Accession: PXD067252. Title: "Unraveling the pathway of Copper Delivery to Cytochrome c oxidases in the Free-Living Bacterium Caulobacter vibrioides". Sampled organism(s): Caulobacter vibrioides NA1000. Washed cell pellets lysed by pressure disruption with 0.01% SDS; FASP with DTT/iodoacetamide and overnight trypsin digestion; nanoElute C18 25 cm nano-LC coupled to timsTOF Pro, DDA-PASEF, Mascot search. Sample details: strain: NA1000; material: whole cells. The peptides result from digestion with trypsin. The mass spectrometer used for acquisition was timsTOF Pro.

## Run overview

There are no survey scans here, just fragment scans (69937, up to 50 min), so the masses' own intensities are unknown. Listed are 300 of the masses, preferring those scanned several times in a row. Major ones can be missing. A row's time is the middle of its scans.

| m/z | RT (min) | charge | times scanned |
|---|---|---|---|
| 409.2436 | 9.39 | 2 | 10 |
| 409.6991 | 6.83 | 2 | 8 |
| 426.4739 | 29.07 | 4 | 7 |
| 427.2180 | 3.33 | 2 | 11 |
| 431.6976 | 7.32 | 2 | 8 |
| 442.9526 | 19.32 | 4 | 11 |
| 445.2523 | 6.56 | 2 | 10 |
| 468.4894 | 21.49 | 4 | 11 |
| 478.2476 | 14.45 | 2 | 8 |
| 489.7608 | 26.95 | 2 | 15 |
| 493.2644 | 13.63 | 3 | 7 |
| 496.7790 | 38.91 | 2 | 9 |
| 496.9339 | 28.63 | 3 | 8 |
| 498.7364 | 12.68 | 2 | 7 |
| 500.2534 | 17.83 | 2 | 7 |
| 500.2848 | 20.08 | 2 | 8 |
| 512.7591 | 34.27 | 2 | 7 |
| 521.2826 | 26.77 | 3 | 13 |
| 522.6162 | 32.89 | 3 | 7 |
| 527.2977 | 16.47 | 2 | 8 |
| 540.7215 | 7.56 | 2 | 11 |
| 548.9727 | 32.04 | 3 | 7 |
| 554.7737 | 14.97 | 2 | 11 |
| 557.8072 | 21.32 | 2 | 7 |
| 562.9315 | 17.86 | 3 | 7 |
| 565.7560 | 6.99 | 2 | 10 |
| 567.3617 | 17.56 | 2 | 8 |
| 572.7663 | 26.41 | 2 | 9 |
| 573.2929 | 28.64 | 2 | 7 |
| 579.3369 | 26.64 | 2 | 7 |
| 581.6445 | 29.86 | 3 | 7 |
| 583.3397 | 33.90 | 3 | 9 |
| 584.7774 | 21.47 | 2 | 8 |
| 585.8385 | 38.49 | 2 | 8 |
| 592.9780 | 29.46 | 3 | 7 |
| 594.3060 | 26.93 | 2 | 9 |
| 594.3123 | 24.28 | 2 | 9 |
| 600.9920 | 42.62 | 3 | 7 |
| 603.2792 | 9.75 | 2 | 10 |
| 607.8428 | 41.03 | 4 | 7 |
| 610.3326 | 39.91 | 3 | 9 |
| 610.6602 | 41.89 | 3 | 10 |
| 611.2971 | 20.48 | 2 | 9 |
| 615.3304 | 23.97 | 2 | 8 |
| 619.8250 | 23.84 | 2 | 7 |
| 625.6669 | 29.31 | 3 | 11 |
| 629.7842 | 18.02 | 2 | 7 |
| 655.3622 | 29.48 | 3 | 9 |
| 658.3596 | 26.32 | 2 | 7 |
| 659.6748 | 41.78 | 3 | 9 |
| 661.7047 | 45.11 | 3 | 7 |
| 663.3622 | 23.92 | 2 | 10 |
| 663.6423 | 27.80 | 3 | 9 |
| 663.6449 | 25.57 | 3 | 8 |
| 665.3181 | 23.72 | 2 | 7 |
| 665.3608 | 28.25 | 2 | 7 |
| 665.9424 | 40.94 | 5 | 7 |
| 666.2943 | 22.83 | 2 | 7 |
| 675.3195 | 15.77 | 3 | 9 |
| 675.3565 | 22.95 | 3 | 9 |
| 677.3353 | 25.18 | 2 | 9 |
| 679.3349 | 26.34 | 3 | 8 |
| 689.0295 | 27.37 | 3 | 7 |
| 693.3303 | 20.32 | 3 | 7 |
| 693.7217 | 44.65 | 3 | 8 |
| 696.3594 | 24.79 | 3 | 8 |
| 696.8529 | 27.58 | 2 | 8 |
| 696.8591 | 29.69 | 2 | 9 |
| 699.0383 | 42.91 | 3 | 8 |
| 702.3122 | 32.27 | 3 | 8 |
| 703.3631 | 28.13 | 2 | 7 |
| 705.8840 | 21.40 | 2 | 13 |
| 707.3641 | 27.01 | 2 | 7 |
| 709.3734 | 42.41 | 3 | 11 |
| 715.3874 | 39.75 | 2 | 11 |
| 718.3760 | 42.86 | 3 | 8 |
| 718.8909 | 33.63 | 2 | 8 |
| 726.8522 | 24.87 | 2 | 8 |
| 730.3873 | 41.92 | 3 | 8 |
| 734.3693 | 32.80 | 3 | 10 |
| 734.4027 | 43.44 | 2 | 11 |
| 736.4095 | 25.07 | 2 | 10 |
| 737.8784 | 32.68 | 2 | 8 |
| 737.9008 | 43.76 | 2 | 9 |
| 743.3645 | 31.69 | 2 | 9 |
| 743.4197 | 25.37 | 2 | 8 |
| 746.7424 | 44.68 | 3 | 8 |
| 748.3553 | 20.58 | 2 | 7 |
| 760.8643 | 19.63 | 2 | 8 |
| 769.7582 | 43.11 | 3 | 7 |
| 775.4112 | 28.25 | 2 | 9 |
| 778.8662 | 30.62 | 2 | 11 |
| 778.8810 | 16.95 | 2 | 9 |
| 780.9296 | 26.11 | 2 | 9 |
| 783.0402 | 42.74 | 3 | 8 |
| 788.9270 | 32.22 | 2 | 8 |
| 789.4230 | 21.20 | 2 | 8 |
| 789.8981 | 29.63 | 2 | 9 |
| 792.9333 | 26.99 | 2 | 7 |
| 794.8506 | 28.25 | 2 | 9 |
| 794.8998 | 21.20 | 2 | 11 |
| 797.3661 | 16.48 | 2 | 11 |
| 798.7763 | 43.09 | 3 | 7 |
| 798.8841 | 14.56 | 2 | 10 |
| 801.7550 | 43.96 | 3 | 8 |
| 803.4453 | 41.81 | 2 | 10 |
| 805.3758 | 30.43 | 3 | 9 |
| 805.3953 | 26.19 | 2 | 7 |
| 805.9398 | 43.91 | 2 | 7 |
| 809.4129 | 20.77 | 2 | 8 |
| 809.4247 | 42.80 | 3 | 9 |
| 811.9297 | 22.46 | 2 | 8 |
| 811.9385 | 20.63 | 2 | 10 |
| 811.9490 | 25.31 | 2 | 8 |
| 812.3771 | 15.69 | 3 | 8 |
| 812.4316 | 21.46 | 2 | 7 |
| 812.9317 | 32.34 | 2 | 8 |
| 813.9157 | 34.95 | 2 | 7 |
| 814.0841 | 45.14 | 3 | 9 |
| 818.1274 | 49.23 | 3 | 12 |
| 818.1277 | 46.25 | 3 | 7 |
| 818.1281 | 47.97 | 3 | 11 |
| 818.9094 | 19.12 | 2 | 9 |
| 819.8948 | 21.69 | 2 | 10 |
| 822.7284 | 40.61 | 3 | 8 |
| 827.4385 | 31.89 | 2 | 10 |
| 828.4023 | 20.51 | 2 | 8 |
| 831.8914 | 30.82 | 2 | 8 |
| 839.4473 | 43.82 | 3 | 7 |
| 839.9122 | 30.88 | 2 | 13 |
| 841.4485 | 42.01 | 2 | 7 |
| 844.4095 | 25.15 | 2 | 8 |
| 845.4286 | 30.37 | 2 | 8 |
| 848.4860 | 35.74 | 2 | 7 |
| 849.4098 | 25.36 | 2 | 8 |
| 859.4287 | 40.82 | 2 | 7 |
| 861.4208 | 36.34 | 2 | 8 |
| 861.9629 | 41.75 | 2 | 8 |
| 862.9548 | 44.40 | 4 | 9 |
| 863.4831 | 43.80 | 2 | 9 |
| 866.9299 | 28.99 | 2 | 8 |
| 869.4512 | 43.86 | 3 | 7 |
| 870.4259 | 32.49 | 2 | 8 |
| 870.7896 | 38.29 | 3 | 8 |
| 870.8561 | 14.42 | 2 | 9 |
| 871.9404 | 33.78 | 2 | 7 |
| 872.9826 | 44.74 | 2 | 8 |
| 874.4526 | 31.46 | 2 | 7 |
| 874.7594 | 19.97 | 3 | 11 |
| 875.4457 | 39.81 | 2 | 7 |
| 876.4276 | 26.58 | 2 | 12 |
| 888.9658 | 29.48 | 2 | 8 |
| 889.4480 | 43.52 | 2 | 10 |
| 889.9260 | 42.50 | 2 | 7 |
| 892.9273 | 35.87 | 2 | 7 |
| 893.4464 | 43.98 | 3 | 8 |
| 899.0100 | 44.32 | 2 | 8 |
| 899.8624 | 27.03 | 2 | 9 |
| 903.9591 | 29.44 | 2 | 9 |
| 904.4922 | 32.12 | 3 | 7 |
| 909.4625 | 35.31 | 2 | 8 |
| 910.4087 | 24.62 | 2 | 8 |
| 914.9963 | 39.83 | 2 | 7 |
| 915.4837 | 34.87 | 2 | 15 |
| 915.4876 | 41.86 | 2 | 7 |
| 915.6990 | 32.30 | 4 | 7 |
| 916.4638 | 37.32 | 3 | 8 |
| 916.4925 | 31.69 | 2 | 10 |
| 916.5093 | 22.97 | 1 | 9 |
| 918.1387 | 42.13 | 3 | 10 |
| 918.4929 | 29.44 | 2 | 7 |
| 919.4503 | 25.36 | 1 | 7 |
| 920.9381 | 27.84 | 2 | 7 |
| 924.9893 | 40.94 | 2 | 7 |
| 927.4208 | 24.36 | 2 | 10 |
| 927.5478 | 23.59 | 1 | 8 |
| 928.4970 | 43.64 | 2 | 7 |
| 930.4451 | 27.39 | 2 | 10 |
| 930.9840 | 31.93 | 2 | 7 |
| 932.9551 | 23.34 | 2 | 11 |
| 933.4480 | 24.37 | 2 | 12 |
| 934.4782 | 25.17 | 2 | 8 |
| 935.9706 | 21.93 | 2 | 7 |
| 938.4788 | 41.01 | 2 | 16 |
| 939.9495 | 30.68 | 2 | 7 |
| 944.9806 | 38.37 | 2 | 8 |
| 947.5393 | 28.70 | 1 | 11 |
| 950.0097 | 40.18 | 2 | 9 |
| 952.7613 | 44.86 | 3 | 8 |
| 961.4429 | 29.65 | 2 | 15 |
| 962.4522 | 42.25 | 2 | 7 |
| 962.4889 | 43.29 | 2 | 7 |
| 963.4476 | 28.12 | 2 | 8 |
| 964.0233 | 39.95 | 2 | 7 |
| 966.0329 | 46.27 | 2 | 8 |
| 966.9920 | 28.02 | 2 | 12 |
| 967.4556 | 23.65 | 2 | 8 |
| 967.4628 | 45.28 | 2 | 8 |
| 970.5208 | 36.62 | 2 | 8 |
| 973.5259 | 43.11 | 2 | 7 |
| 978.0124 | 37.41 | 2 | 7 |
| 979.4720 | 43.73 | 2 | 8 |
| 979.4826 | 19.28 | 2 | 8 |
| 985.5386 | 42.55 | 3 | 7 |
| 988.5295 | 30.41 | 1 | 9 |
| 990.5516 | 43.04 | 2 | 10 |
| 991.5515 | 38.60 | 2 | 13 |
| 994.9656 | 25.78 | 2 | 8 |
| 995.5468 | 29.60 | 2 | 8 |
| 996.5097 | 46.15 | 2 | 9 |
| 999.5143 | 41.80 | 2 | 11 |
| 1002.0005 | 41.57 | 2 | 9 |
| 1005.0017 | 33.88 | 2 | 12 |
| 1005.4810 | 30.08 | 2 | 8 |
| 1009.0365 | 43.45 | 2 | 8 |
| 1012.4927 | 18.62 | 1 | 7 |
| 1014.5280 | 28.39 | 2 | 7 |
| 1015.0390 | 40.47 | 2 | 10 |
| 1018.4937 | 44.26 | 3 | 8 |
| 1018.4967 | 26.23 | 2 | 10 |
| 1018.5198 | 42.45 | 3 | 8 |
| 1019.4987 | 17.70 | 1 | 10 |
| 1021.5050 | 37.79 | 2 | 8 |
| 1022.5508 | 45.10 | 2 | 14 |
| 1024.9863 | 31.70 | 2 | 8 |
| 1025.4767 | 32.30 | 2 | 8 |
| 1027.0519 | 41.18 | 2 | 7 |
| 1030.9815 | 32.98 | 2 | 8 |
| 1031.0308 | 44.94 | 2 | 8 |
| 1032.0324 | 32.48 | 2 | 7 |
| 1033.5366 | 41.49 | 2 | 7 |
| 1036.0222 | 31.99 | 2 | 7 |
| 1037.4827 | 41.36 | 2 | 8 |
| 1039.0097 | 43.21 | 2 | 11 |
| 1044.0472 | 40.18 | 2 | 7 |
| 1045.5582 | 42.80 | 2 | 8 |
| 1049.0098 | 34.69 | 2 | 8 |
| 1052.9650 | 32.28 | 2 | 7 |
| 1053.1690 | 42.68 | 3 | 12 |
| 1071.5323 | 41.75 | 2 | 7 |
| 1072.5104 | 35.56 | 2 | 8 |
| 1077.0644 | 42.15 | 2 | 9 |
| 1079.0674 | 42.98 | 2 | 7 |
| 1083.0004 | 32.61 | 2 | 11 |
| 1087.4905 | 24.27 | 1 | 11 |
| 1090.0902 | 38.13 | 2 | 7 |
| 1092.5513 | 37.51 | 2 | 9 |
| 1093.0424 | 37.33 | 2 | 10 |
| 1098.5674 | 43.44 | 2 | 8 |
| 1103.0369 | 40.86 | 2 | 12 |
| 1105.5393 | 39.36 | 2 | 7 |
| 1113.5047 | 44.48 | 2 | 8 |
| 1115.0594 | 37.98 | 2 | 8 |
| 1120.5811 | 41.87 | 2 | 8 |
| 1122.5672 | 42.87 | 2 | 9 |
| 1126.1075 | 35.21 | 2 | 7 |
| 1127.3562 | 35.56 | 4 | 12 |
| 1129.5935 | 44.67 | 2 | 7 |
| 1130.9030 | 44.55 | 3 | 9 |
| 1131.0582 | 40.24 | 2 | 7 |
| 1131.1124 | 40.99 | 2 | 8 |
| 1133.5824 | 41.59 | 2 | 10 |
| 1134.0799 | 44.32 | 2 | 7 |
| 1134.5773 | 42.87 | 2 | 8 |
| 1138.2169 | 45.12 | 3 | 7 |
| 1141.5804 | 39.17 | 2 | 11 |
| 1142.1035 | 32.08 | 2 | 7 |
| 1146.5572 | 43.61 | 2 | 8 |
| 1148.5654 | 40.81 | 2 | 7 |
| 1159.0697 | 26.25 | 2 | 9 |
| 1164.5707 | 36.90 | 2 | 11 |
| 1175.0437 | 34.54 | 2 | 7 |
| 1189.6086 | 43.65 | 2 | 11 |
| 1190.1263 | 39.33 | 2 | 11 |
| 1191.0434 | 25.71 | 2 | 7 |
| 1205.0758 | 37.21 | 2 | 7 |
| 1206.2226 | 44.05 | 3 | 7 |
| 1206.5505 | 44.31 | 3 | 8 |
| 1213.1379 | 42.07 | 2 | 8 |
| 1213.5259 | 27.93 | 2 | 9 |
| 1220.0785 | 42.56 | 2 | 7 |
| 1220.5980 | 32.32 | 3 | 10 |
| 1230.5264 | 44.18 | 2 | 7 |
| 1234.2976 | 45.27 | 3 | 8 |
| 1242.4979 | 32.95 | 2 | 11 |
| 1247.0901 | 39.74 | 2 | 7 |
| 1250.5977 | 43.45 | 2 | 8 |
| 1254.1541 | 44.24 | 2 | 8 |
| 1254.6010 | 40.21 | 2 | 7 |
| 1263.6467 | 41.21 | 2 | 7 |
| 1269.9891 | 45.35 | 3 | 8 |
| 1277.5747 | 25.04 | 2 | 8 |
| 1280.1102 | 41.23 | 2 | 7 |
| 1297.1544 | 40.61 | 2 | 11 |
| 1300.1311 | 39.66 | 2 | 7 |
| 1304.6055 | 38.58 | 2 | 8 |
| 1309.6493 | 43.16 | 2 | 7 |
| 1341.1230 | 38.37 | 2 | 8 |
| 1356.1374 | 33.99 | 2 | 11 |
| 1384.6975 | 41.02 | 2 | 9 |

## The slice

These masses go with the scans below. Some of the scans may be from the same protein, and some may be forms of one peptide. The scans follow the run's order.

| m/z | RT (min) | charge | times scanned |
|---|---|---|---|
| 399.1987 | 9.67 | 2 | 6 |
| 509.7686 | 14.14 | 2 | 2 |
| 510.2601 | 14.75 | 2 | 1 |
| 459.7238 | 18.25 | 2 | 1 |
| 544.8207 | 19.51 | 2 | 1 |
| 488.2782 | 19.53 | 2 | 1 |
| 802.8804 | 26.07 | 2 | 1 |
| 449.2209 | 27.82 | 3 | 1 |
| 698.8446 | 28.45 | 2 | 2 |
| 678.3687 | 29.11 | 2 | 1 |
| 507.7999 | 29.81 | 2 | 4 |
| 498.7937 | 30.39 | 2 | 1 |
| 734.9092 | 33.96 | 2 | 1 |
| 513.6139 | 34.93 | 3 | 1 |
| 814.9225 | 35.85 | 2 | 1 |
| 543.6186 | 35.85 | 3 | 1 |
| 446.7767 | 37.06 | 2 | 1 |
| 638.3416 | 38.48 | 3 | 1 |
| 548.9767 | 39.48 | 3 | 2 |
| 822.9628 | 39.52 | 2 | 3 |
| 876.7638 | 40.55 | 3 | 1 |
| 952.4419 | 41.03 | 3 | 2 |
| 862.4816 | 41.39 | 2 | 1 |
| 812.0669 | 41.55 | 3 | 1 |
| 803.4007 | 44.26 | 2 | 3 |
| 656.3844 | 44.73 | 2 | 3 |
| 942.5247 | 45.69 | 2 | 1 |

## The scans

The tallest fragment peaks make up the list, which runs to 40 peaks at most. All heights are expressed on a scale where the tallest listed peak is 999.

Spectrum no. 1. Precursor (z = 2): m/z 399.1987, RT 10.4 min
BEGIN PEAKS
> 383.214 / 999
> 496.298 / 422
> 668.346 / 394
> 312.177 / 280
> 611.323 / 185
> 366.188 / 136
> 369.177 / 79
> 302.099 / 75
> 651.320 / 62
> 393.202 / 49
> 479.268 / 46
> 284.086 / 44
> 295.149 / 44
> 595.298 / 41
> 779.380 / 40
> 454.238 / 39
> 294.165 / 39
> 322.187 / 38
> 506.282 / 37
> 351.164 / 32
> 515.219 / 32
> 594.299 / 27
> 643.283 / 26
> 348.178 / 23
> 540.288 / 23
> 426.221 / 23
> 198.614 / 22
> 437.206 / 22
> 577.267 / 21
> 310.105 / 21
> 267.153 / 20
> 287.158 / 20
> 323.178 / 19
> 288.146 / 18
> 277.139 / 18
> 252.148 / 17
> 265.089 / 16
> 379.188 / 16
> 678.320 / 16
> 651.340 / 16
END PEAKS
Matched peaks: [(312.18, "y2"), (383.21, "y3"), (496.30, "y4"), (611.32, "y5"), (668.35, "y6"), (302.10, "b3"), (294.17, "y2-H2O"), (295.15, "y2-NH3"), (366.19, "y3-NH3"), (479.27, "y4-NH3"), (594.30, "y5-NH3"), (651.32, "y6-NH3"), (284.09, "b3-H2O"), (322.19, "LAH internal")]
Possible peptides:
1. EGDLAHR, 99%
From: histidine kinase (CCNA_03675, A0A0H3CCT3)

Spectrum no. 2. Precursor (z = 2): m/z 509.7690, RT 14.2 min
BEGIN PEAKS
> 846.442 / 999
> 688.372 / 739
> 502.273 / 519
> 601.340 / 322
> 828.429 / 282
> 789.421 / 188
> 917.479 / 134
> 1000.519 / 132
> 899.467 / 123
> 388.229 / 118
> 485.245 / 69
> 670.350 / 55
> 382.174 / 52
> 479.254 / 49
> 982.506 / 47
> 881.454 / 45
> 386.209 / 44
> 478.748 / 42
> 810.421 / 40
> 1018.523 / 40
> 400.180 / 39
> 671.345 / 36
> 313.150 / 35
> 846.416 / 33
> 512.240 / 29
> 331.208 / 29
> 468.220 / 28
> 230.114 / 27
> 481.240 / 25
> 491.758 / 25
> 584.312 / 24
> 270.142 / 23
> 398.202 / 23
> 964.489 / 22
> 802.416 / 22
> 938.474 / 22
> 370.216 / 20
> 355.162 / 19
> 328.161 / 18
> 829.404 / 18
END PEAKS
Matched peaks: [(331.21, "y3"), (388.23, "y4"), (502.27, "y5"), (601.34, "y6"), (688.37, "y7"), (789.42, "y8"), (846.44, "y9"), (917.48, "y10"), (230.11, "b3"), (370.22, "y4-H2O"), (485.25, "y5-NH3"), (584.31, "y6-NH3"), (671.35, "y7-NH3"), (386.21, "y8-H2O 2+"), (828.43, "y9-H2O"), (899.47, "y10-H2O"), (313.15, "b4-H2O"), (400.18, "b5-H2O"), (1018.52, "precursor"), (328.16, "VNGG internal")]
Possible peptides:
1. TAGTSVNGGVR, 99%
From: TonB-dependent receptor (CCNA_00138, A0A0H3C625)

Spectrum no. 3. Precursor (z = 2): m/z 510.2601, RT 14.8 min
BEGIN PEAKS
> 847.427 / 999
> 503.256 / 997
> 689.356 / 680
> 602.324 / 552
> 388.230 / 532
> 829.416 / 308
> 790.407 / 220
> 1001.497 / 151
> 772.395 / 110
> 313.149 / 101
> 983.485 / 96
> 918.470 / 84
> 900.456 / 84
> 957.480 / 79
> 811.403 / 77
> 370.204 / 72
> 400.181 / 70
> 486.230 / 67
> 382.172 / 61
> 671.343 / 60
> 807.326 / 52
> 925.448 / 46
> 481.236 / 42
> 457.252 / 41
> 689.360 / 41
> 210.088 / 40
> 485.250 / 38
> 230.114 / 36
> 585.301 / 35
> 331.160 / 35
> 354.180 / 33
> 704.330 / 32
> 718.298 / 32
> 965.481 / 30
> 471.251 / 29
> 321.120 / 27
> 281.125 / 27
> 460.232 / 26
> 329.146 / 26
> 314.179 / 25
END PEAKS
Against scan 2, this peptide measures about 0.98 Da heavier. Shared peaks include scan 2's b3 and y4. Moved by the same mass: scan 2's y5 to 503.26, y6 to 602.32, y7 to 689.36, y8 to 790.41, y9 to 847.43.
Matched peaks: [(388.23, "y4"), (503.26, "y5"), (602.32, "y6"), (689.36, "y7"), (790.41, "y8"), (847.43, "y9"), (918.47, "y10"), (230.11, "b3"), (331.16, "b4"), (314.18, "y3-NH3"), (486.23, "y5-NH3"), (585.30, "y6-NH3"), (671.34, "y7-H2O"), (772.40, "y8-H2O"), (829.42, "y9-H2O"), (900.46, "y10-H2O"), (313.15, "b4-H2O"), (400.18, "b5-H2O"), (329.15, "VN[Deamidated]GG internal")]
Possible peptides:
1. TAGTSVN[Deamidated]GGVR, 99%
From: TonB-dependent receptor (CCNA_00138, A0A0H3C625)

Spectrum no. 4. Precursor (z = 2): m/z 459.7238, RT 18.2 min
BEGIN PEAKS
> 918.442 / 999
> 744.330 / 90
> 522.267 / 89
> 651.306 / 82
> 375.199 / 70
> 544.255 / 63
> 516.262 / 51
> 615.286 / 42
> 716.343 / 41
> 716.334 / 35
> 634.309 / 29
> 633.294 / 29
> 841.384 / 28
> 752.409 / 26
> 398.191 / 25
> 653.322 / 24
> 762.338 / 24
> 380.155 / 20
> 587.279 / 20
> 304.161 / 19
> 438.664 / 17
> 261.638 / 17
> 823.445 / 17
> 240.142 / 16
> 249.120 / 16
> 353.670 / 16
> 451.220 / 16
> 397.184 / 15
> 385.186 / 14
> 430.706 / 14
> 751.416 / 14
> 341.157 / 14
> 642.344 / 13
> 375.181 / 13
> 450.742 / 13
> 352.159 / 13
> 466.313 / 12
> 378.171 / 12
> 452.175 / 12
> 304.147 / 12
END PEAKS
Matched peaks: [(304.16, "y2"), (375.20, "y3"), (522.27, "y4"), (261.64, "y4 2+"), (651.31, "y5"), (397.18, "b3"), (544.26, "b4"), (615.29, "b5"), (744.33, "b6"), (633.29, "y5-H2O"), (380.16, "b3-NH3"), (240.14, "a2"), (716.33, "a6"), (451.22, "precursor-NH3 2+"), (918.44, "precursor")]
Possible peptides:
1. [Gln->pyro-Glu]-QREFAER, 99%
From: Transcription termination/antitermination protein NusA (nusA, A0A0H3C3M7)

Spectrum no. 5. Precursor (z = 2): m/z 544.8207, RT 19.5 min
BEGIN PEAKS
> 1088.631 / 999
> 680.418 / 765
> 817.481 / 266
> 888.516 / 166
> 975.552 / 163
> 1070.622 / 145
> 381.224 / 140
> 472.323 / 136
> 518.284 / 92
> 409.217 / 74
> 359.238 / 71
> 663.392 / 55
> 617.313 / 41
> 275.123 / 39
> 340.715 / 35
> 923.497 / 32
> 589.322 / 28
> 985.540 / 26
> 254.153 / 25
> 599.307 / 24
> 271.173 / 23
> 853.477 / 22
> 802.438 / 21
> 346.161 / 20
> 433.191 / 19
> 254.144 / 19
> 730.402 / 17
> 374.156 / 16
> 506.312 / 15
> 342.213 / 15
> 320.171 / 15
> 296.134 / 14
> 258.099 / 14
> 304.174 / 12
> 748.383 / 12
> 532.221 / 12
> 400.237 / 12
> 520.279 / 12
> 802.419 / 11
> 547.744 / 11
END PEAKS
Matched peaks: [(359.24, "y3"), (472.32, "y4"), (680.42, "y6"), (340.72, "y6 2+"), (817.48, "y7"), (888.52, "y8"), (975.55, "y9"), (409.22, "b4"), (617.31, "b6"), (730.40, "b7"), (271.17, "y2-NH3"), (342.21, "y3-NH3"), (663.39, "y6-NH3"), (254.15, "b3-H2O"), (599.31, "b6-H2O"), (381.22, "a4"), (589.32, "a6"), (1088.63, "precursor"), (275.12, "HH internal"), (296.13, "SAH internal"), (346.16, "AHH internal"), (433.19, "SAHH internal")]
Possible peptides:
1. LSAHHAIALR, 99%
From: TonB-dependent receptor (CCNA_00138, A0A0H3C625)

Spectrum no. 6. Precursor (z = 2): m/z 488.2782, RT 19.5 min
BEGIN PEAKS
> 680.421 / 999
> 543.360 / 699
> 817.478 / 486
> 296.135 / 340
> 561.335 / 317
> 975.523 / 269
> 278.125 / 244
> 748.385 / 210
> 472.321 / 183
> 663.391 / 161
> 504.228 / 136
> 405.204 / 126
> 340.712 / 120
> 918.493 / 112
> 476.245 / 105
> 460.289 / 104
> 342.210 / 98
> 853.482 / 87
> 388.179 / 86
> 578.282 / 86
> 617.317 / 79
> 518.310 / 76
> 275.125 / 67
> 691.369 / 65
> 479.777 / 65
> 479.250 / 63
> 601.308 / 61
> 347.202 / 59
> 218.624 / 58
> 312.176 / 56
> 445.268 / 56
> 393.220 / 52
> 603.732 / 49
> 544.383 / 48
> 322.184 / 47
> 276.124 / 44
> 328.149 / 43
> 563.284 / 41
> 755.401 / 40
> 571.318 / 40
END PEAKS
Against scan 5, the neutral mass is about 113.08 Da lighter. Recurring here: that scan's y4, y6, y6 2+ and y7. Moved by the same mass: scan 5's b4 to 296.14 (b3 here), b6 to 504.23 (b5 here), b7 to 617.32 (b6 here).
Matched peaks: [(472.32, "y4"), (543.36, "y5"), (680.42, "y6"), (340.71, "y6 2+"), (817.48, "y7"), (296.14, "b3"), (504.23, "b5"), (617.32, "b6"), (342.21, "y3-NH3"), (663.39, "y6-NH3"), (278.13, "b3-H2O"), (275.13, "HH internal")]
Possible peptides:
1. SAHHAIALR, 99%
From: TonB-dependent receptor (CCNA_00138, A0A0H3C625)

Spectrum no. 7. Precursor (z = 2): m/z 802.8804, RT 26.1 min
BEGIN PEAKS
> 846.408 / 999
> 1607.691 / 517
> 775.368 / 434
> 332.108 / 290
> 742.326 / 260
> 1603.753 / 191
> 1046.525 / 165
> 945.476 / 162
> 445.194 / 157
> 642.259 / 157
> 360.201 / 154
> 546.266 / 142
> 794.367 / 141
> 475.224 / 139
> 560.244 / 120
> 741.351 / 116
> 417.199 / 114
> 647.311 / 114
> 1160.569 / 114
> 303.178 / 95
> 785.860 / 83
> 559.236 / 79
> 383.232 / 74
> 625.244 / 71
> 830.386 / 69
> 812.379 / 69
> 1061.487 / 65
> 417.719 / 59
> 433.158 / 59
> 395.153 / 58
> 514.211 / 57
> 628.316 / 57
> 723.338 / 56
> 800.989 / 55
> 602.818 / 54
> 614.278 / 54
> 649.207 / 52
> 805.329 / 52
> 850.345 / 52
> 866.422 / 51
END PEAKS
Matched peaks: [(303.18, "y2"), (360.20, "y3"), (475.22, "y4"), (546.27, "y5"), (647.31, "y6"), (775.37, "y7"), (846.41, "y8"), (945.48, "y9"), (1046.53, "y10"), (1160.57, "y11"), (332.11, "b3"), (445.19, "b4"), (559.24, "b5"), (830.39, "b8"), (741.35, "b7-H2O"), (742.33, "b7-NH3"), (812.38, "b8-H2O"), (417.20, "a4"), (794.37, "precursor-NH3 2+")]
Possible peptides:
1. TDDLNTVAQTADGQR, 99%
From: TonB-dependent receptor (CCNA_00138, A0A0H3C625)

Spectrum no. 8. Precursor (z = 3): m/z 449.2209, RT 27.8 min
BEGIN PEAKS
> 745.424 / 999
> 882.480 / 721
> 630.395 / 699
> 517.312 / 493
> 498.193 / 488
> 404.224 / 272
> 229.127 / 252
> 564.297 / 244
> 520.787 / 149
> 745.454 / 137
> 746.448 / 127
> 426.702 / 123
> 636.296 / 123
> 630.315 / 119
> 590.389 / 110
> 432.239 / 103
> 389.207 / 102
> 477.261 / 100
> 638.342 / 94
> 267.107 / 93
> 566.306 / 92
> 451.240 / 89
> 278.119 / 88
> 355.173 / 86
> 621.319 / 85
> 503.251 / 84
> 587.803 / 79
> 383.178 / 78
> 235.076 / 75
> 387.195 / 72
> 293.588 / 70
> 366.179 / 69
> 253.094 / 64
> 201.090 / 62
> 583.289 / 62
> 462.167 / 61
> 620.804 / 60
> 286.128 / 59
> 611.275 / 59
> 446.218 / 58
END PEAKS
Matched peaks: [(404.22, "y4"), (517.31, "y5"), (630.40, "y6"), (745.42, "y7"), (882.48, "y8"), (477.26, "y9 2+"), (520.79, "y10 2+"), (564.30, "y11 2+"), (229.13, "y2-NH3"), (387.20, "y4-NH3"), (620.80, "y12-H2O 2+"), (278.12, "a3"), (253.09, "HD internal"), (366.18, "HDL internal")]
Possible peptides:
1. SMSSAHDLLSAAR, 99%
From: histidine kinase (CCNA_03675, A0A0H3CCT3)

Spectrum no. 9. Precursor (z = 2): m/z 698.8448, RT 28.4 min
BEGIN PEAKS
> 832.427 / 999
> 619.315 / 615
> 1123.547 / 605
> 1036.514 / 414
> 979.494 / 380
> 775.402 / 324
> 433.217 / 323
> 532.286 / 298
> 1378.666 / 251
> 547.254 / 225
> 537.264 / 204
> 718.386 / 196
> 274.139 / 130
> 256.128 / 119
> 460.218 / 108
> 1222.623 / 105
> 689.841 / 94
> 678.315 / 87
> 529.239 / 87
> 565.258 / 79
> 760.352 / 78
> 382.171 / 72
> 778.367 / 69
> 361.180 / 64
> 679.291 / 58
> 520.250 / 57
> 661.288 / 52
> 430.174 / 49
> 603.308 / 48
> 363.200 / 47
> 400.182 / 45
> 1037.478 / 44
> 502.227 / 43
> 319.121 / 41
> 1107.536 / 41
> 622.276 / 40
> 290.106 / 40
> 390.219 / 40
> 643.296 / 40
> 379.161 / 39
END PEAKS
Matched peaks: [(433.22, "y4"), (532.29, "y5"), (619.32, "y6"), (718.39, "y7"), (775.40, "y8"), (832.43, "y9"), (979.49, "y10"), (1036.51, "y11"), (1123.55, "y12"), (1222.62, "y13"), (274.14, "b3"), (565.26, "b6"), (622.28, "b7"), (778.37, "b9"), (603.31, "y13-NH3 2+"), (256.13, "b3-H2O"), (400.18, "b5-H2O"), (547.25, "b6-H2O"), (661.29, "b8-H2O"), (760.35, "b9-H2O"), (537.26, "a6"), (689.84, "precursor-H2O 2+")]
Possible peptides:
1. SSVSGFGGVSVSGNR, 99%
From: TonB-dependent receptor (CCNA_00138, A0A0H3C625)

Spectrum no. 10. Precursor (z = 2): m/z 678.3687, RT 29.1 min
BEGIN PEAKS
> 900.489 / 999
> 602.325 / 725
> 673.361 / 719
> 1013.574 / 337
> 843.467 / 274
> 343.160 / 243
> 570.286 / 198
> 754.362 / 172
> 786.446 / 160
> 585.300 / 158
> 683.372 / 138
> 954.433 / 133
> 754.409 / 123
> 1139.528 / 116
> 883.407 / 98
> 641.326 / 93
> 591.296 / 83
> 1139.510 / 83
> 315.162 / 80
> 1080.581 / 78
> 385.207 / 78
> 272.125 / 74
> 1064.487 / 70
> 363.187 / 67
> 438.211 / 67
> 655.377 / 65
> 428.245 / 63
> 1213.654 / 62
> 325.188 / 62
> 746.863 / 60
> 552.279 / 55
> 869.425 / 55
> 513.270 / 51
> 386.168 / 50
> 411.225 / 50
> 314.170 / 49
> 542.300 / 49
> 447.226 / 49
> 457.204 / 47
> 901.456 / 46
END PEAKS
Matched peaks: [(602.33, "y5"), (673.36, "y6"), (786.45, "y7"), (843.47, "y8"), (900.49, "y9"), (1013.57, "y10"), (1213.65, "y12"), (343.16, "b4"), (513.27, "b6"), (570.29, "b7"), (683.37, "b8"), (754.41, "b9"), (585.30, "y5-NH3"), (552.28, "b7-H2O"), (655.38, "a8"), (272.13, "AAE internal"), (314.17, "AEL internal"), (385.21, "AAEL internal")]
Possible peptides:
1. AAAELGGLAPTQTR, 99%
From: histidine kinase (CCNA_03675, A0A0H3CCT3)

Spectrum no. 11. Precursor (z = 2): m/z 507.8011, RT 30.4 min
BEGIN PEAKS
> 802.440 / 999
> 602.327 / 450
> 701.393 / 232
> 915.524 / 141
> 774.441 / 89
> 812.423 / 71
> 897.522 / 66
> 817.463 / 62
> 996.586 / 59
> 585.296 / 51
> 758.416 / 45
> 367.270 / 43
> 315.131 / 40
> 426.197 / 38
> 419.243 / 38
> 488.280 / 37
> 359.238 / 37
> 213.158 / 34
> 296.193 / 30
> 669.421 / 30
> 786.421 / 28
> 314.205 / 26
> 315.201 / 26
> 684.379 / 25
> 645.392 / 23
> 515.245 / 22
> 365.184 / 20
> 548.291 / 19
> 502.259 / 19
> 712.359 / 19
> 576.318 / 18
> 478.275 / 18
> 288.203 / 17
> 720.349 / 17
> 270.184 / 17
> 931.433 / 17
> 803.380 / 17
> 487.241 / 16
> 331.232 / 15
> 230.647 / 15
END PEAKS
Matched peaks: [(288.20, "y2"), (359.24, "y3"), (488.28, "y4"), (602.33, "y5"), (701.39, "y6"), (802.44, "y7"), (915.52, "y8"), (213.16, "b2"), (314.21, "b3"), (585.30, "y5-NH3"), (684.38, "y6-NH3"), (897.52, "y8-H2O"), (296.19, "b3-H2O"), (315.13, "NEA internal")]
Possible peptides:
1. VLTVNEALR, 99%
From: TonB-dependent receptor (CCNA_00138, A0A0H3C625)

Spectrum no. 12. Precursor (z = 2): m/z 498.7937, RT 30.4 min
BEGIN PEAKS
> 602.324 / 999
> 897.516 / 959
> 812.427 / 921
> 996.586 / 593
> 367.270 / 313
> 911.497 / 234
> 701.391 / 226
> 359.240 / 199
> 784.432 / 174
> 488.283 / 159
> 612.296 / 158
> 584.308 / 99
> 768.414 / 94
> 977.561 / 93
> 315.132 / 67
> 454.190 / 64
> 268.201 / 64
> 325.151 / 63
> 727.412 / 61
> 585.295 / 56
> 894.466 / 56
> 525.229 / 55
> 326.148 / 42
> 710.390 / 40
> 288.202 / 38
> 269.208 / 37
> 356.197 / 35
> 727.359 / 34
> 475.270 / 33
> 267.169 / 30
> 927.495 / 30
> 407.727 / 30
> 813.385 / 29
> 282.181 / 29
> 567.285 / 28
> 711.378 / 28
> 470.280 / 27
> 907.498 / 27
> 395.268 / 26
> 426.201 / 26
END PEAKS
Relative to scan 11, the neutral mass is about 18.01 Da lighter. Shared peaks include scan 11's y2, y3, y4, y5 and y6. Shifted by that mass: that scan's y7 to 784.43, y8 to 897.52.
Matched peaks: [(288.20, "y2"), (359.24, "y3"), (488.28, "y4"), (602.32, "y5"), (701.39, "y6"), (784.43, "y7"), (897.52, "y8"), (395.27, "b4"), (584.31, "y5-H2O"), (585.30, "y5-NH3"), (268.20, "a3"), (367.27, "a4"), (996.59, "precursor"), (315.13, "NEA internal"), (426.20, "T[Dehydrated]VNE internal")]
Possible peptides:
1. VLT[Dehydrated]VNEALR, 90%
From: TonB-dependent receptor (CCNA_00138, A0A0H3C625)

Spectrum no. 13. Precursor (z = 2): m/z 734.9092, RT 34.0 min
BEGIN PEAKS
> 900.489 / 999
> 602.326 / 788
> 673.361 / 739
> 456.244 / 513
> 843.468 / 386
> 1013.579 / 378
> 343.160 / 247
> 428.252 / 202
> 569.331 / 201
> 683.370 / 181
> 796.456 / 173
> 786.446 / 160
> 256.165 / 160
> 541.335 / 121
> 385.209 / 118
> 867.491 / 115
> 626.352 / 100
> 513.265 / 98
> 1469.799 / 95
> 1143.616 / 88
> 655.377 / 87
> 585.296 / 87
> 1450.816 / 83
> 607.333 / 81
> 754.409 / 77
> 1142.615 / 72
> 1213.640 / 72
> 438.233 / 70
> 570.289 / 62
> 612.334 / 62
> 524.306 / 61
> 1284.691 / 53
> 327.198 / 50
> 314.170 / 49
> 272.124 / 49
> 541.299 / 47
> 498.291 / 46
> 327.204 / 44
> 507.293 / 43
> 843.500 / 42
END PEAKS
Against scan 10, the neutral mass is about 113.08 Da heavier. Shared peaks include that scan's y5, y6, y7, y8, y9, y10 and y12. Moved by the same mass: that scan's b4 to 456.24 (b5 here), b6 to 626.35 (b7 here), b7 to 683.37 (b8 here), b8 to 796.46 (b9 here), b9 to 867.49 (b10 here).
Matched peaks: [(602.33, "y5"), (673.36, "y6"), (786.45, "y7"), (843.47, "y8"), (900.49, "y9"), (1013.58, "y10"), (507.29, "y10 2+"), (1142.62, "y11"), (1213.64, "y12"), (607.33, "y12 2+"), (1284.69, "y13"), (256.17, "b3"), (327.20, "b4"), (456.24, "b5"), (569.33, "b6"), (626.35, "b7"), (683.37, "b8"), (796.46, "b9"), (867.49, "b10"), (585.30, "y5-NH3"), (385.21, "y7-NH3 2+"), (498.29, "y10-H2O 2+"), (438.23, "b5-H2O"), (428.25, "a5"), (541.34, "a6"), (655.38, "a8"), (272.12, "AAE internal"), (314.17, "AEL internal"), (343.16, "AAAE internal"), (1143.62, "y11 M+1")]
Possible peptides:
1. IAAAELGGLAPTQTR, 99%
From: histidine kinase (CCNA_03675, A0A0H3CCT3)

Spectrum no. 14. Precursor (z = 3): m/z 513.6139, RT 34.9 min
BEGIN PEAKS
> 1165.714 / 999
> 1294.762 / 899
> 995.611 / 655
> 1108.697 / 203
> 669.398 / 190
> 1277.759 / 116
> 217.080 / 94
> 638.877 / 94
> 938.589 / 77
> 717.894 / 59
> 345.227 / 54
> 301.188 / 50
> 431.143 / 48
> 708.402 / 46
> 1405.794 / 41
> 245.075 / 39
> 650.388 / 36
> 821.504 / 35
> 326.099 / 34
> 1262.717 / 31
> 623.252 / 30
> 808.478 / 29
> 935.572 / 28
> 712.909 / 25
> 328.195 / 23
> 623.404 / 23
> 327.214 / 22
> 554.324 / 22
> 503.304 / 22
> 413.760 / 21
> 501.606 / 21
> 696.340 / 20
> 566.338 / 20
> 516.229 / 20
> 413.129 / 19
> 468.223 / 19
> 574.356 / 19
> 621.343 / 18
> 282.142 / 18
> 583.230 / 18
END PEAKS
Matched peaks: [(345.23, "y3"), (669.40, "y6"), (938.59, "y8"), (995.61, "y9"), (1108.70, "y10"), (1165.71, "y11"), (1294.76, "y12"), (245.08, "b2"), (431.14, "b4"), (327.21, "y3-H2O"), (328.20, "y3-NH3"), (808.48, "y7-NH3"), (638.88, "y12-H2O 2+"), (1405.79, "y13-H2O"), (413.13, "b4-H2O"), (583.23, "b6-H2O"), (217.08, "a2")]
Possible peptides:
1. DEEGLGLRPNIGIR, 99%
From: TonB-dependent receptor (CCNA_00138, A0A0H3C625)

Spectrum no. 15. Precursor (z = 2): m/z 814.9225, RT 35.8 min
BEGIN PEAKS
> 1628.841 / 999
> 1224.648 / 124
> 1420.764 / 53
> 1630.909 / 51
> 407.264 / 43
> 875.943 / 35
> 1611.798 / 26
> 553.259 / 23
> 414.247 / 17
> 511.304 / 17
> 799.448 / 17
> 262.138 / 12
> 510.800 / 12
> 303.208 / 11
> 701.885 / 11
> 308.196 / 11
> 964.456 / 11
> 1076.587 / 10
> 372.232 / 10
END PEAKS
Matched peaks: [(262.14, "y2"), (553.26, "y5"), (414.25, "b4"), (511.30, "b5"), (1076.59, "b10"), (1628.84, "precursor")]
Possible peptides:
1. SIGRPFVFATGYADK, 90%
From: histidine kinase (CCNA_03675, A0A0H3CCT3)

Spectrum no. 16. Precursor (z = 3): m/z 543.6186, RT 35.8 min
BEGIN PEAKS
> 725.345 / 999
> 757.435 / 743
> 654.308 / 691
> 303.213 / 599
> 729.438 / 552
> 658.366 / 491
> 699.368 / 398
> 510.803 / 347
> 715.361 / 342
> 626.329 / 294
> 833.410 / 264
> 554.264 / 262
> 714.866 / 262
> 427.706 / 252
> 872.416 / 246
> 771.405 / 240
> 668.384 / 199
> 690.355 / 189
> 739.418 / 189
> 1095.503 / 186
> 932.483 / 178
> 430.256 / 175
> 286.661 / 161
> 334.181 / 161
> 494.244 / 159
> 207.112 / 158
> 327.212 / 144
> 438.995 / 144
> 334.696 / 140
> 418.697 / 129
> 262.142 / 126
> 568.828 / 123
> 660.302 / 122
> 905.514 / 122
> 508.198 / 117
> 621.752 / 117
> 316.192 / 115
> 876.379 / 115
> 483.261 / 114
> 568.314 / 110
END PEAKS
Matched peaks: [(262.14, "y2"), (654.31, "y6"), (725.35, "y7"), (872.42, "y8"), (714.87, "y13 2+"), (771.41, "y14 2+"), (658.37, "b6"), (757.44, "b7"), (427.71, "y8-H2O 2+"), (739.42, "b7-H2O"), (729.44, "a7"), (327.21, "IGR internal")]
Possible peptides:
1. SIGRPFVFATGYADK, 99%
From: histidine kinase (CCNA_03675, A0A0H3CCT3)

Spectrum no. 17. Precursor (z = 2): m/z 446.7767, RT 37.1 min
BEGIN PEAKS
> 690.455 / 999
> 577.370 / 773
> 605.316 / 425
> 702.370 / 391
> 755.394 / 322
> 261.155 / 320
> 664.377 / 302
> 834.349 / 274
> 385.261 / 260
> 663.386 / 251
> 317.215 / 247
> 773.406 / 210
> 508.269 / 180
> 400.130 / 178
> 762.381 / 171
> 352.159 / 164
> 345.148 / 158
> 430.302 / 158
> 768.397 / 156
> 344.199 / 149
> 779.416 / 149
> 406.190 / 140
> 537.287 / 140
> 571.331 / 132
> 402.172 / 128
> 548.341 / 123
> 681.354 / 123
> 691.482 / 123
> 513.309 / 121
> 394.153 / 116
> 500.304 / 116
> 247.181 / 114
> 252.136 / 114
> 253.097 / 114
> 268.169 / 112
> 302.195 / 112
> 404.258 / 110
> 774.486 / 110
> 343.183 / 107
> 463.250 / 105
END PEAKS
Matched peaks: [(317.22, "y3"), (430.30, "y4"), (577.37, "y5"), (690.46, "y6"), (463.25, "b4")]
Possible peptides:
1. TTLFLAVK, 99%
From: TonB-dependent receptor (CCNA_00138, A0A0H3C625)

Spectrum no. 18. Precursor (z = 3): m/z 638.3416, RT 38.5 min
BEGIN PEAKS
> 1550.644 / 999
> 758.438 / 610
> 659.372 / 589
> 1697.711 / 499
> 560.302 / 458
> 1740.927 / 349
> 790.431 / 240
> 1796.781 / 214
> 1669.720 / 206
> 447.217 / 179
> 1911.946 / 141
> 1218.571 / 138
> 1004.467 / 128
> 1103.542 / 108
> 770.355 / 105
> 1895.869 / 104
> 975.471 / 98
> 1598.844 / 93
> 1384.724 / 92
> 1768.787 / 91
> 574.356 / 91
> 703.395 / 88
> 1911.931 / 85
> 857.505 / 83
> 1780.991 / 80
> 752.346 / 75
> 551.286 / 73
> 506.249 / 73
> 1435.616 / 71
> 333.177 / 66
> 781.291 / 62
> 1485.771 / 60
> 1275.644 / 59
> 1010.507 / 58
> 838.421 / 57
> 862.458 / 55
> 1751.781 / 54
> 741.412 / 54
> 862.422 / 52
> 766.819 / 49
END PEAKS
Matched peaks: [(574.36, "y5"), (703.40, "y6"), (790.43, "y7"), (1384.72, "y12"), (1485.77, "y13"), (1598.84, "y14"), (1740.93, "y16"), (1010.51, "b10"), (862.46, "y16-NH3 2+")]
Possible peptides:
1. ATAAITHGWTLSESLNLK, 90%
From: TonB-dependent receptor (CCNA_00138, A0A0H3C625)
Likely also present: HRPDYTPHVDC[Carbamidomethyl]GDFVVVINADK/4 at m/z 639.31, with y3 333.18, y4 447.22, b4 506.25, y5 560.30, y6 659.37, y7 758.44, b6 770.36, y8 857.51, b8 1004.47, b9 1103.54, b10 1218.57, b12 1435.62, b13 1550.64, b14 1697.71, b15 1796.78

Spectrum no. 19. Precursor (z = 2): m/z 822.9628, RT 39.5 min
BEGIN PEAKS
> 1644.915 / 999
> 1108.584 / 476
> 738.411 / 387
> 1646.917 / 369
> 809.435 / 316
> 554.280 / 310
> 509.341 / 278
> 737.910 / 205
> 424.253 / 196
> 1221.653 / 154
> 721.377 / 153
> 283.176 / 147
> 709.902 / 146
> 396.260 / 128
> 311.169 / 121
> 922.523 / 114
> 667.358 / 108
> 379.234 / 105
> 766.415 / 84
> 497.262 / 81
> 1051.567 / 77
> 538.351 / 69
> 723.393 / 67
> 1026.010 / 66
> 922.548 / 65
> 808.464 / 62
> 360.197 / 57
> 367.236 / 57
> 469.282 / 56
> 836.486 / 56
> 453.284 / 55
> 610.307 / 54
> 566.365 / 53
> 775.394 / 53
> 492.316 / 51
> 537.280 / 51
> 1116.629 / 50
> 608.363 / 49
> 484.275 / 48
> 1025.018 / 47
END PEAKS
Matched peaks: [(360.20, "y3"), (497.26, "y4"), (554.28, "y5"), (667.36, "y6"), (738.41, "y7"), (809.44, "y8"), (922.52, "y9"), (1051.57, "y10"), (1108.58, "y11"), (1221.65, "y12"), (737.91, "y15 2+"), (766.42, "y16 2+"), (424.25, "b5"), (723.39, "b8"), (836.49, "b9"), (721.38, "y7-NH3"), (396.26, "a5"), (1644.92, "precursor"), (311.17, "GGPV internal"), (367.24, "GPVL internal")]
Possible peptides:
1. IGGPVLGELAAIGHANR, 99%
From: TonB-dependent receptor (CCNA_00138, A0A0H3C625)

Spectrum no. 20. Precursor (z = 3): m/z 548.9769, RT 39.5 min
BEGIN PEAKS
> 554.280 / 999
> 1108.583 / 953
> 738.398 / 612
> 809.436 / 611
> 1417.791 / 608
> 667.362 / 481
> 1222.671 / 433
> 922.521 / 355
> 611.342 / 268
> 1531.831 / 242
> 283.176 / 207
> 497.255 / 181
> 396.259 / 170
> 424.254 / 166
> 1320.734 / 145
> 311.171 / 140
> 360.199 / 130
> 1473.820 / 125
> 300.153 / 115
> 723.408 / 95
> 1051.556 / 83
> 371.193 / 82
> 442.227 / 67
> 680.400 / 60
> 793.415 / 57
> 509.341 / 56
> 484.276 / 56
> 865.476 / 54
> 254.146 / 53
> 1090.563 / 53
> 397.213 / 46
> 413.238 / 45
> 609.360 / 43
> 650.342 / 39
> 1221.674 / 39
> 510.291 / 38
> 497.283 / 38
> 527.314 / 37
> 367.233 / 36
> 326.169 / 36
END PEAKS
Same neutral mass as scan 19, in a different charge state and at about the same time. Recurring here: scan 19's y5, y6, y7, y8, y9, y10, y11 and y12.
Matched peaks: [(360.20, "y3"), (497.26, "y4"), (554.28, "y5"), (667.36, "y6"), (738.40, "y7"), (809.44, "y8"), (922.52, "y9"), (1051.56, "y10"), (1108.58, "y11"), (1221.67, "y12"), (611.34, "y12 2+"), (1320.73, "y13"), (1417.79, "y14"), (1531.83, "y16"), (424.25, "b5"), (723.41, "b8"), (650.34, "y6-NH3"), (396.26, "a5"), (300.15, "LGE internal"), (311.17, "GGPV internal"), (367.23, "GPVL internal"), (371.19, "GELA internal"), (413.24, "LGEL internal"), (609.36, "PVLGEL internal")]
Possible peptides:
1. IGGPVLGELAAIGHANR, 99%
From: TonB-dependent receptor (CCNA_00138, A0A0H3C625)

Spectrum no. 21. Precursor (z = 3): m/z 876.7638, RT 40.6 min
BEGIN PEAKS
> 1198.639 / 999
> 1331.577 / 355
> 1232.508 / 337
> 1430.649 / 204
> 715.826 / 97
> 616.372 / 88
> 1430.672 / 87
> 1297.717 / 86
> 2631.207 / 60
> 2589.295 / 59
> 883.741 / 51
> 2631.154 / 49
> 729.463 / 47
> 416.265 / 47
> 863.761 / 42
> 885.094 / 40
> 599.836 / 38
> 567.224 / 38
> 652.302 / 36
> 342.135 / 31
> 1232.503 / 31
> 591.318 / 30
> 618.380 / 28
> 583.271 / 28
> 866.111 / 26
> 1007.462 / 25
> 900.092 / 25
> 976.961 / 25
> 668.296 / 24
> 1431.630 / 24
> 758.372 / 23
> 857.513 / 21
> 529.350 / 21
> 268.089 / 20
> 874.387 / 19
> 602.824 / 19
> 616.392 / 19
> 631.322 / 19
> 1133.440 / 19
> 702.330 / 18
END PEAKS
Matched peaks: [(416.27, "y4"), (529.35, "y5"), (616.37, "y6"), (729.46, "y7"), (857.51, "y8"), (1198.64, "y11"), (1297.72, "y12"), (1133.44, "b9"), (567.22, "b9 2+"), (1232.51, "b10"), (1331.58, "b11"), (1430.65, "b12"), (715.83, "b12 2+"), (591.32, "y11-NH3 2+"), (583.27, "PDEQL internal")]
Possible peptides:
1. MDEEDERVEVVVPDEQLSLAIGR, 90%
From: Transcription termination/antitermination protein NusA (nusA, A0A0H3C3M7)

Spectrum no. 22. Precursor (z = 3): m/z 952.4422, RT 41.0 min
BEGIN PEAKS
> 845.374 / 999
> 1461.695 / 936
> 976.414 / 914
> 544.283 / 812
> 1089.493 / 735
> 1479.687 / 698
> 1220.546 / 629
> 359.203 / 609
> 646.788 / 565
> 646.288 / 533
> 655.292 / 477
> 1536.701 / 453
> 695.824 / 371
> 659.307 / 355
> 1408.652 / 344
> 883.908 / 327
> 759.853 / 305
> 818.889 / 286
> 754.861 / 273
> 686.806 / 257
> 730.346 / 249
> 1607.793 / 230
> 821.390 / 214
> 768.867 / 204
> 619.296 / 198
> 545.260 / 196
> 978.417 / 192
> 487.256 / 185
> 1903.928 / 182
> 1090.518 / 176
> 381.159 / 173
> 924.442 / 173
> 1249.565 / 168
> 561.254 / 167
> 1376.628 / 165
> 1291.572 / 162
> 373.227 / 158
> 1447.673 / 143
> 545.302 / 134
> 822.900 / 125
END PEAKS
Matched peaks: [(359.20, "y3"), (487.26, "y4"), (544.28, "y5"), (659.31, "y6"), (730.35, "y7"), (845.37, "y8"), (976.41, "y9"), (1089.49, "y10"), (545.26, "y10 2+"), (1220.55, "y11"), (1376.63, "y13"), (1447.67, "y14"), (821.39, "b8"), (655.29, "b12 2+"), (1408.65, "b13"), (1479.69, "b14"), (1536.70, "b15"), (768.87, "b15 2+"), (883.91, "b17 2+"), (1291.57, "b12-H2O"), (646.29, "b12-H2O 2+"), (646.79, "b12-NH3 2+"), (695.82, "b13-H2O 2+"), (1461.70, "b14-H2O"), (759.85, "b15-H2O 2+")]
Possible peptides:
1. TPLEHGGETWNSVAGVMLMDADGQPSR, 99%
From: histidine kinase (CCNA_03675, A0A0H3CCT3)

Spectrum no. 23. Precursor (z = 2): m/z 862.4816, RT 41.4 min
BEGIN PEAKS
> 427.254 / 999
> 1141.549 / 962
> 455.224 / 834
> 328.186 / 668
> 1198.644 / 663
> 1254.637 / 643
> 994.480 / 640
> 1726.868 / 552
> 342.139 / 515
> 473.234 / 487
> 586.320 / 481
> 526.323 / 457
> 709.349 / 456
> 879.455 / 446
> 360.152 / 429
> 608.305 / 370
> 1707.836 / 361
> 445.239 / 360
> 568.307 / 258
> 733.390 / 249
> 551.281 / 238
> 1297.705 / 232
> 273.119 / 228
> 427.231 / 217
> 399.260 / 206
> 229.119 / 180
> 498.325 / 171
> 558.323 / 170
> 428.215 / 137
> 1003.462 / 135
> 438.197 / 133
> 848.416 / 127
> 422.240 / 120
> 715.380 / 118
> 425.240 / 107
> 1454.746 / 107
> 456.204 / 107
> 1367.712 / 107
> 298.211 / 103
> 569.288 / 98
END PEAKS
Against scan 21, the neutral mass is about 904.32 Da lighter. The peaks in common include that scan's y11 and y12. Shifted by that mass: that scan's b9 to 229.12 (b2 here), b10 to 328.19 (b3 here), b11 to 427.25 (b4 here), b12 to 526.32 (b5 here).
Matched peaks: [(1198.64, "y11"), (1297.71, "y12"), (229.12, "b2"), (328.19, "b3"), (427.25, "b4"), (526.32, "b5"), (399.26, "a4"), (498.33, "a5"), (298.21, "VVV internal")]
Possible peptides:
1. VEVVVPDEQLSLAIGR, 90%
From: Transcription termination/antitermination protein NusA (nusA, A0A0H3C3M7)

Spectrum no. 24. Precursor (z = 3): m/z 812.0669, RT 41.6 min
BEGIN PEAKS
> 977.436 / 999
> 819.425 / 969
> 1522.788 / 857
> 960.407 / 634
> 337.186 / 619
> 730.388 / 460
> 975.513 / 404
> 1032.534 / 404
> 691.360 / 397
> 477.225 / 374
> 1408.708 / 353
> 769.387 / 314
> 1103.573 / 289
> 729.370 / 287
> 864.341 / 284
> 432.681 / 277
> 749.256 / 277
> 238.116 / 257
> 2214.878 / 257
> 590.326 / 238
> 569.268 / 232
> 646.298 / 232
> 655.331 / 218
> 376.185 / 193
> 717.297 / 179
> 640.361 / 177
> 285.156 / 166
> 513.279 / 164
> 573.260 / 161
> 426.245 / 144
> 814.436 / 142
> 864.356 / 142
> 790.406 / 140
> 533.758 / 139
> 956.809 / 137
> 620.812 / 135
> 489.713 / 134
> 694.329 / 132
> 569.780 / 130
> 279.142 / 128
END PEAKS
Matched peaks: [(376.19, "y4"), (477.23, "y5"), (590.33, "y6"), (691.36, "y7"), (819.43, "y9"), (975.51, "y11"), (1032.53, "y12"), (1103.57, "y13"), (729.37, "y17 2+"), (864.36, "b7"), (977.44, "b8"), (337.19, "y7-H2O 2+"), (960.41, "b8-NH3"), (285.16, "VAGG internal")]
Possible peptides:
1. MDFENQVIPASVAGGVGATLTN[Deamidated]GGK, 85%
From: TonB-dependent receptor (CCNA_00138, A0A0H3C625)

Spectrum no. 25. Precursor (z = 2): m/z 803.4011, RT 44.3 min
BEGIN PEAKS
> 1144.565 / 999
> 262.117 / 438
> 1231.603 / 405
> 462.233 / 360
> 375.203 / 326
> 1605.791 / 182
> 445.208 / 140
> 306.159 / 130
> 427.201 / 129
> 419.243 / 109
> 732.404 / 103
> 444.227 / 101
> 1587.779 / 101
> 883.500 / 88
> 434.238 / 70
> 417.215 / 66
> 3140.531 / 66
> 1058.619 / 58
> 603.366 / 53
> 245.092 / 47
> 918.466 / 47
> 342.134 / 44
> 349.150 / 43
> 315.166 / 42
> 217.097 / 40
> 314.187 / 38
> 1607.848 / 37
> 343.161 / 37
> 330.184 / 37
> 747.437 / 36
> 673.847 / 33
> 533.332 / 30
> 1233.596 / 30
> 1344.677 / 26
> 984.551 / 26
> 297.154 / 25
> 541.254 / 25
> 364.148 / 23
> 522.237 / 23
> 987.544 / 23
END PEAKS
Matched peaks: [(306.16, "y2"), (419.24, "y3"), (603.37, "y5"), (732.40, "y6"), (918.47, "y8"), (1144.57, "y10"), (1231.60, "y11"), (1344.68, "y12"), (262.12, "b2"), (375.20, "b3"), (462.23, "b4"), (245.09, "b2-NH3"), (444.23, "b4-H2O"), (445.21, "b4-NH3"), (434.24, "a4"), (1605.79, "precursor"), (297.15, "NLS-H2O internal"), (315.17, "NLS internal")]
Possible peptides:
1. FNLSPEDAEALIMR, 99%
From: Transcription termination/antitermination protein NusA (nusA, A0A0H3C3M7)

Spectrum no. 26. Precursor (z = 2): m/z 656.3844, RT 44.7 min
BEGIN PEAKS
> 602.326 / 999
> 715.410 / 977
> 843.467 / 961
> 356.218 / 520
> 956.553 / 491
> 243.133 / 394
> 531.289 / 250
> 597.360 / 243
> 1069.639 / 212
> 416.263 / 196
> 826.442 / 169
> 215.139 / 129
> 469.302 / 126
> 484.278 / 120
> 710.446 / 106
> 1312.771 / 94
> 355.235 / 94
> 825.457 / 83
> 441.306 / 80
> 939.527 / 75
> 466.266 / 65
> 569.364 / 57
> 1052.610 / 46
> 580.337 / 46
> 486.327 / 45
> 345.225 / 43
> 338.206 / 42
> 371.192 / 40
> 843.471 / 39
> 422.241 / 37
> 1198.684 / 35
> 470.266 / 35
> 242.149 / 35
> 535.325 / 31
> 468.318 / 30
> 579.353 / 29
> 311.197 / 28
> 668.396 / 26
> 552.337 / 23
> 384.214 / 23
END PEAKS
Matched peaks: [(345.23, "y3"), (416.26, "y4"), (531.29, "y5"), (602.33, "y6"), (715.41, "y7"), (843.47, "y8"), (422.24, "y8 2+"), (956.55, "y9"), (1069.64, "y10"), (535.33, "y10 2+"), (1198.68, "y11"), (243.13, "b2"), (356.22, "b3"), (469.30, "b4"), (597.36, "b5"), (710.45, "b6"), (825.46, "y8-H2O"), (826.44, "y8-NH3"), (939.53, "y9-NH3"), (470.27, "y9-NH3 2+"), (1052.61, "y10-NH3"), (338.21, "b3-H2O"), (579.35, "b5-H2O"), (580.34, "b5-NH3"), (215.14, "a2"), (441.31, "a4"), (569.36, "a5"), (242.15, "LQ internal"), (355.24, "LLQ internal"), (371.19, "IADA internal"), (468.32, "LLQI internal"), (484.28, "ELLQ internal")]
Possible peptides:
1. LELLQIADAVAR, 99%
From: Transcription termination/antitermination protein NusA (nusA, A0A0H3C3M7)

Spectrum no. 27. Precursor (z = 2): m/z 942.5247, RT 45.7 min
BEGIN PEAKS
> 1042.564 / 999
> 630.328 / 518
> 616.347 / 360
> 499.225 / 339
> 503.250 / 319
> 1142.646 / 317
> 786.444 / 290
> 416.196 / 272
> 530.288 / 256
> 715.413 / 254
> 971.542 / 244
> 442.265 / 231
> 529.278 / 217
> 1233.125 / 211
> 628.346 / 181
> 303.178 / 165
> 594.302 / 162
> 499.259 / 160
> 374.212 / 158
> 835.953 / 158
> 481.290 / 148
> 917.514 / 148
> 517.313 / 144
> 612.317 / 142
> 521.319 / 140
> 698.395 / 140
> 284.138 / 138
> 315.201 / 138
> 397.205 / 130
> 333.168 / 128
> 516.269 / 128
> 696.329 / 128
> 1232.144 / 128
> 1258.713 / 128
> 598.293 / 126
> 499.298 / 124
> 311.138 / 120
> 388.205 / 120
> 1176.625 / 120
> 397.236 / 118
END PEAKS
Matched peaks: [(303.18, "y3"), (374.21, "y4"), (503.25, "y5"), (616.35, "y6"), (715.41, "y7"), (786.44, "y8"), (1042.56, "y11"), (630.33, "b6"), (698.40, "y7-NH3"), (612.32, "b6-H2O"), (416.20, "WTGA internal")]
Possible peptides:
1. LTWTGALVGAQAVIEAGAR, 90%
From: TonB-dependent receptor (CCNA_00138, A0A0H3C625)

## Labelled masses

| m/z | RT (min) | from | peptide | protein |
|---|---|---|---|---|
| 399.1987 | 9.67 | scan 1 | EGDLAHR | histidine kinase (A0A0H3CCT3) |
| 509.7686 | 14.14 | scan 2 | TAGTSVNGGVR | TonB-dependent receptor (A0A0H3C625) |
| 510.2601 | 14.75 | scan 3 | TAGTSVN[Deamidated]GGVR | TonB-dependent receptor (A0A0H3C625) |
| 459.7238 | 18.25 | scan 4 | [Gln->pyro-Glu]-QREFAER | nusA |
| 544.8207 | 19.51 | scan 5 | LSAHHAIALR | TonB-dependent receptor (A0A0H3C625) |
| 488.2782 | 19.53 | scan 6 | SAHHAIALR | TonB-dependent receptor (A0A0H3C625) |
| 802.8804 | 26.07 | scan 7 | TDDLNTVAQTADGQR | TonB-dependent receptor (A0A0H3C625) |
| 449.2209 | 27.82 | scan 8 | SMSSAHDLLSAAR | histidine kinase (A0A0H3CCT3) |
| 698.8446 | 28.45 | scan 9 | SSVSGFGGVSVSGNR | TonB-dependent receptor (A0A0H3C625) |
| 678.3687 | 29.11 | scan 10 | AAAELGGLAPTQTR | histidine kinase (A0A0H3CCT3) |
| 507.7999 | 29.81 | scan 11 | VLTVNEALR | TonB-dependent receptor (A0A0H3C625) |
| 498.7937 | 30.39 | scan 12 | VLT[Dehydrated]VNEALR | TonB-dependent receptor (A0A0H3C625) |
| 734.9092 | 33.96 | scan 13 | IAAAELGGLAPTQTR | histidine kinase (A0A0H3CCT3) |
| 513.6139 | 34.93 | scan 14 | DEEGLGLRPNIGIR | TonB-dependent receptor (A0A0H3C625) |
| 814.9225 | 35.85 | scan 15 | SIGRPFVFATGYADK | histidine kinase (A0A0H3CCT3) |
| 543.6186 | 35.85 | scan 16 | SIGRPFVFATGYADK | histidine kinase (A0A0H3CCT3) |
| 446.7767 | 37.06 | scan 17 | TTLFLAVK | TonB-dependent receptor (A0A0H3C625) |
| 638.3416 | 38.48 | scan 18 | ATAAITHGWTLSESLNLK | TonB-dependent receptor (A0A0H3C625) |
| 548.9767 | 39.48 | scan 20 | IGGPVLGELAAIGHANR | TonB-dependent receptor (A0A0H3C625) |
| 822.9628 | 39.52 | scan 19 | IGGPVLGELAAIGHANR | TonB-dependent receptor (A0A0H3C625) |
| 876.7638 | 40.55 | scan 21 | MDEEDERVEVVVPDEQLSLAIGR | nusA |
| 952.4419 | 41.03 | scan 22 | TPLEHGGETWNSVAGVMLMDADGQPSR | histidine kinase (A0A0H3CCT3) |
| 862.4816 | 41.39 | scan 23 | VEVVVPDEQLSLAIGR | nusA |
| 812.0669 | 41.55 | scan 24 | MDFENQVIPASVAGGVGATLTN[Deamidated]GGK | TonB-dependent receptor (A0A0H3C625) |
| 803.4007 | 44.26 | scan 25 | FNLSPEDAEALIMR | nusA |
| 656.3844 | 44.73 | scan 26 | LELLQIADAVAR | nusA |
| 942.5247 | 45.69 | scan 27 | LTWTGALVGAQAVIEAGAR | TonB-dependent receptor (A0A0H3C625) |

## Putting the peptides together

- Scans 1, 8, 10, 13, 15, 16 and 22: 6 peptides of histidine kinase (CCNA_03675, A0A0H3CCT3). These scans cover residues 77-83, 232-258, 321-333, 342-356 and 567-581 of its 612 residues.
- Scans 2, 3, 5, 6, 7, 9, 11, 12, 14, 17, 18, 19, 20, 24 and 27: 12 peptides of TonB-dependent receptor (CCNA_00138, A0A0H3C625). These scans cover residues 78-86, 95-108, 200-216, 241-250, 289-306, 365-383, 403-413, 538-562, 607-621, 656-670 and 692-699 of its 730 residues.
- Scans 4, 21, 23, 25 and 26: 5 peptides of Transcription termination/antitermination protein NusA (nusA, A0A0H3C3M7). These scans cover residues 10-21, 307-329, 358-364 and 497-510 of its 548 residues.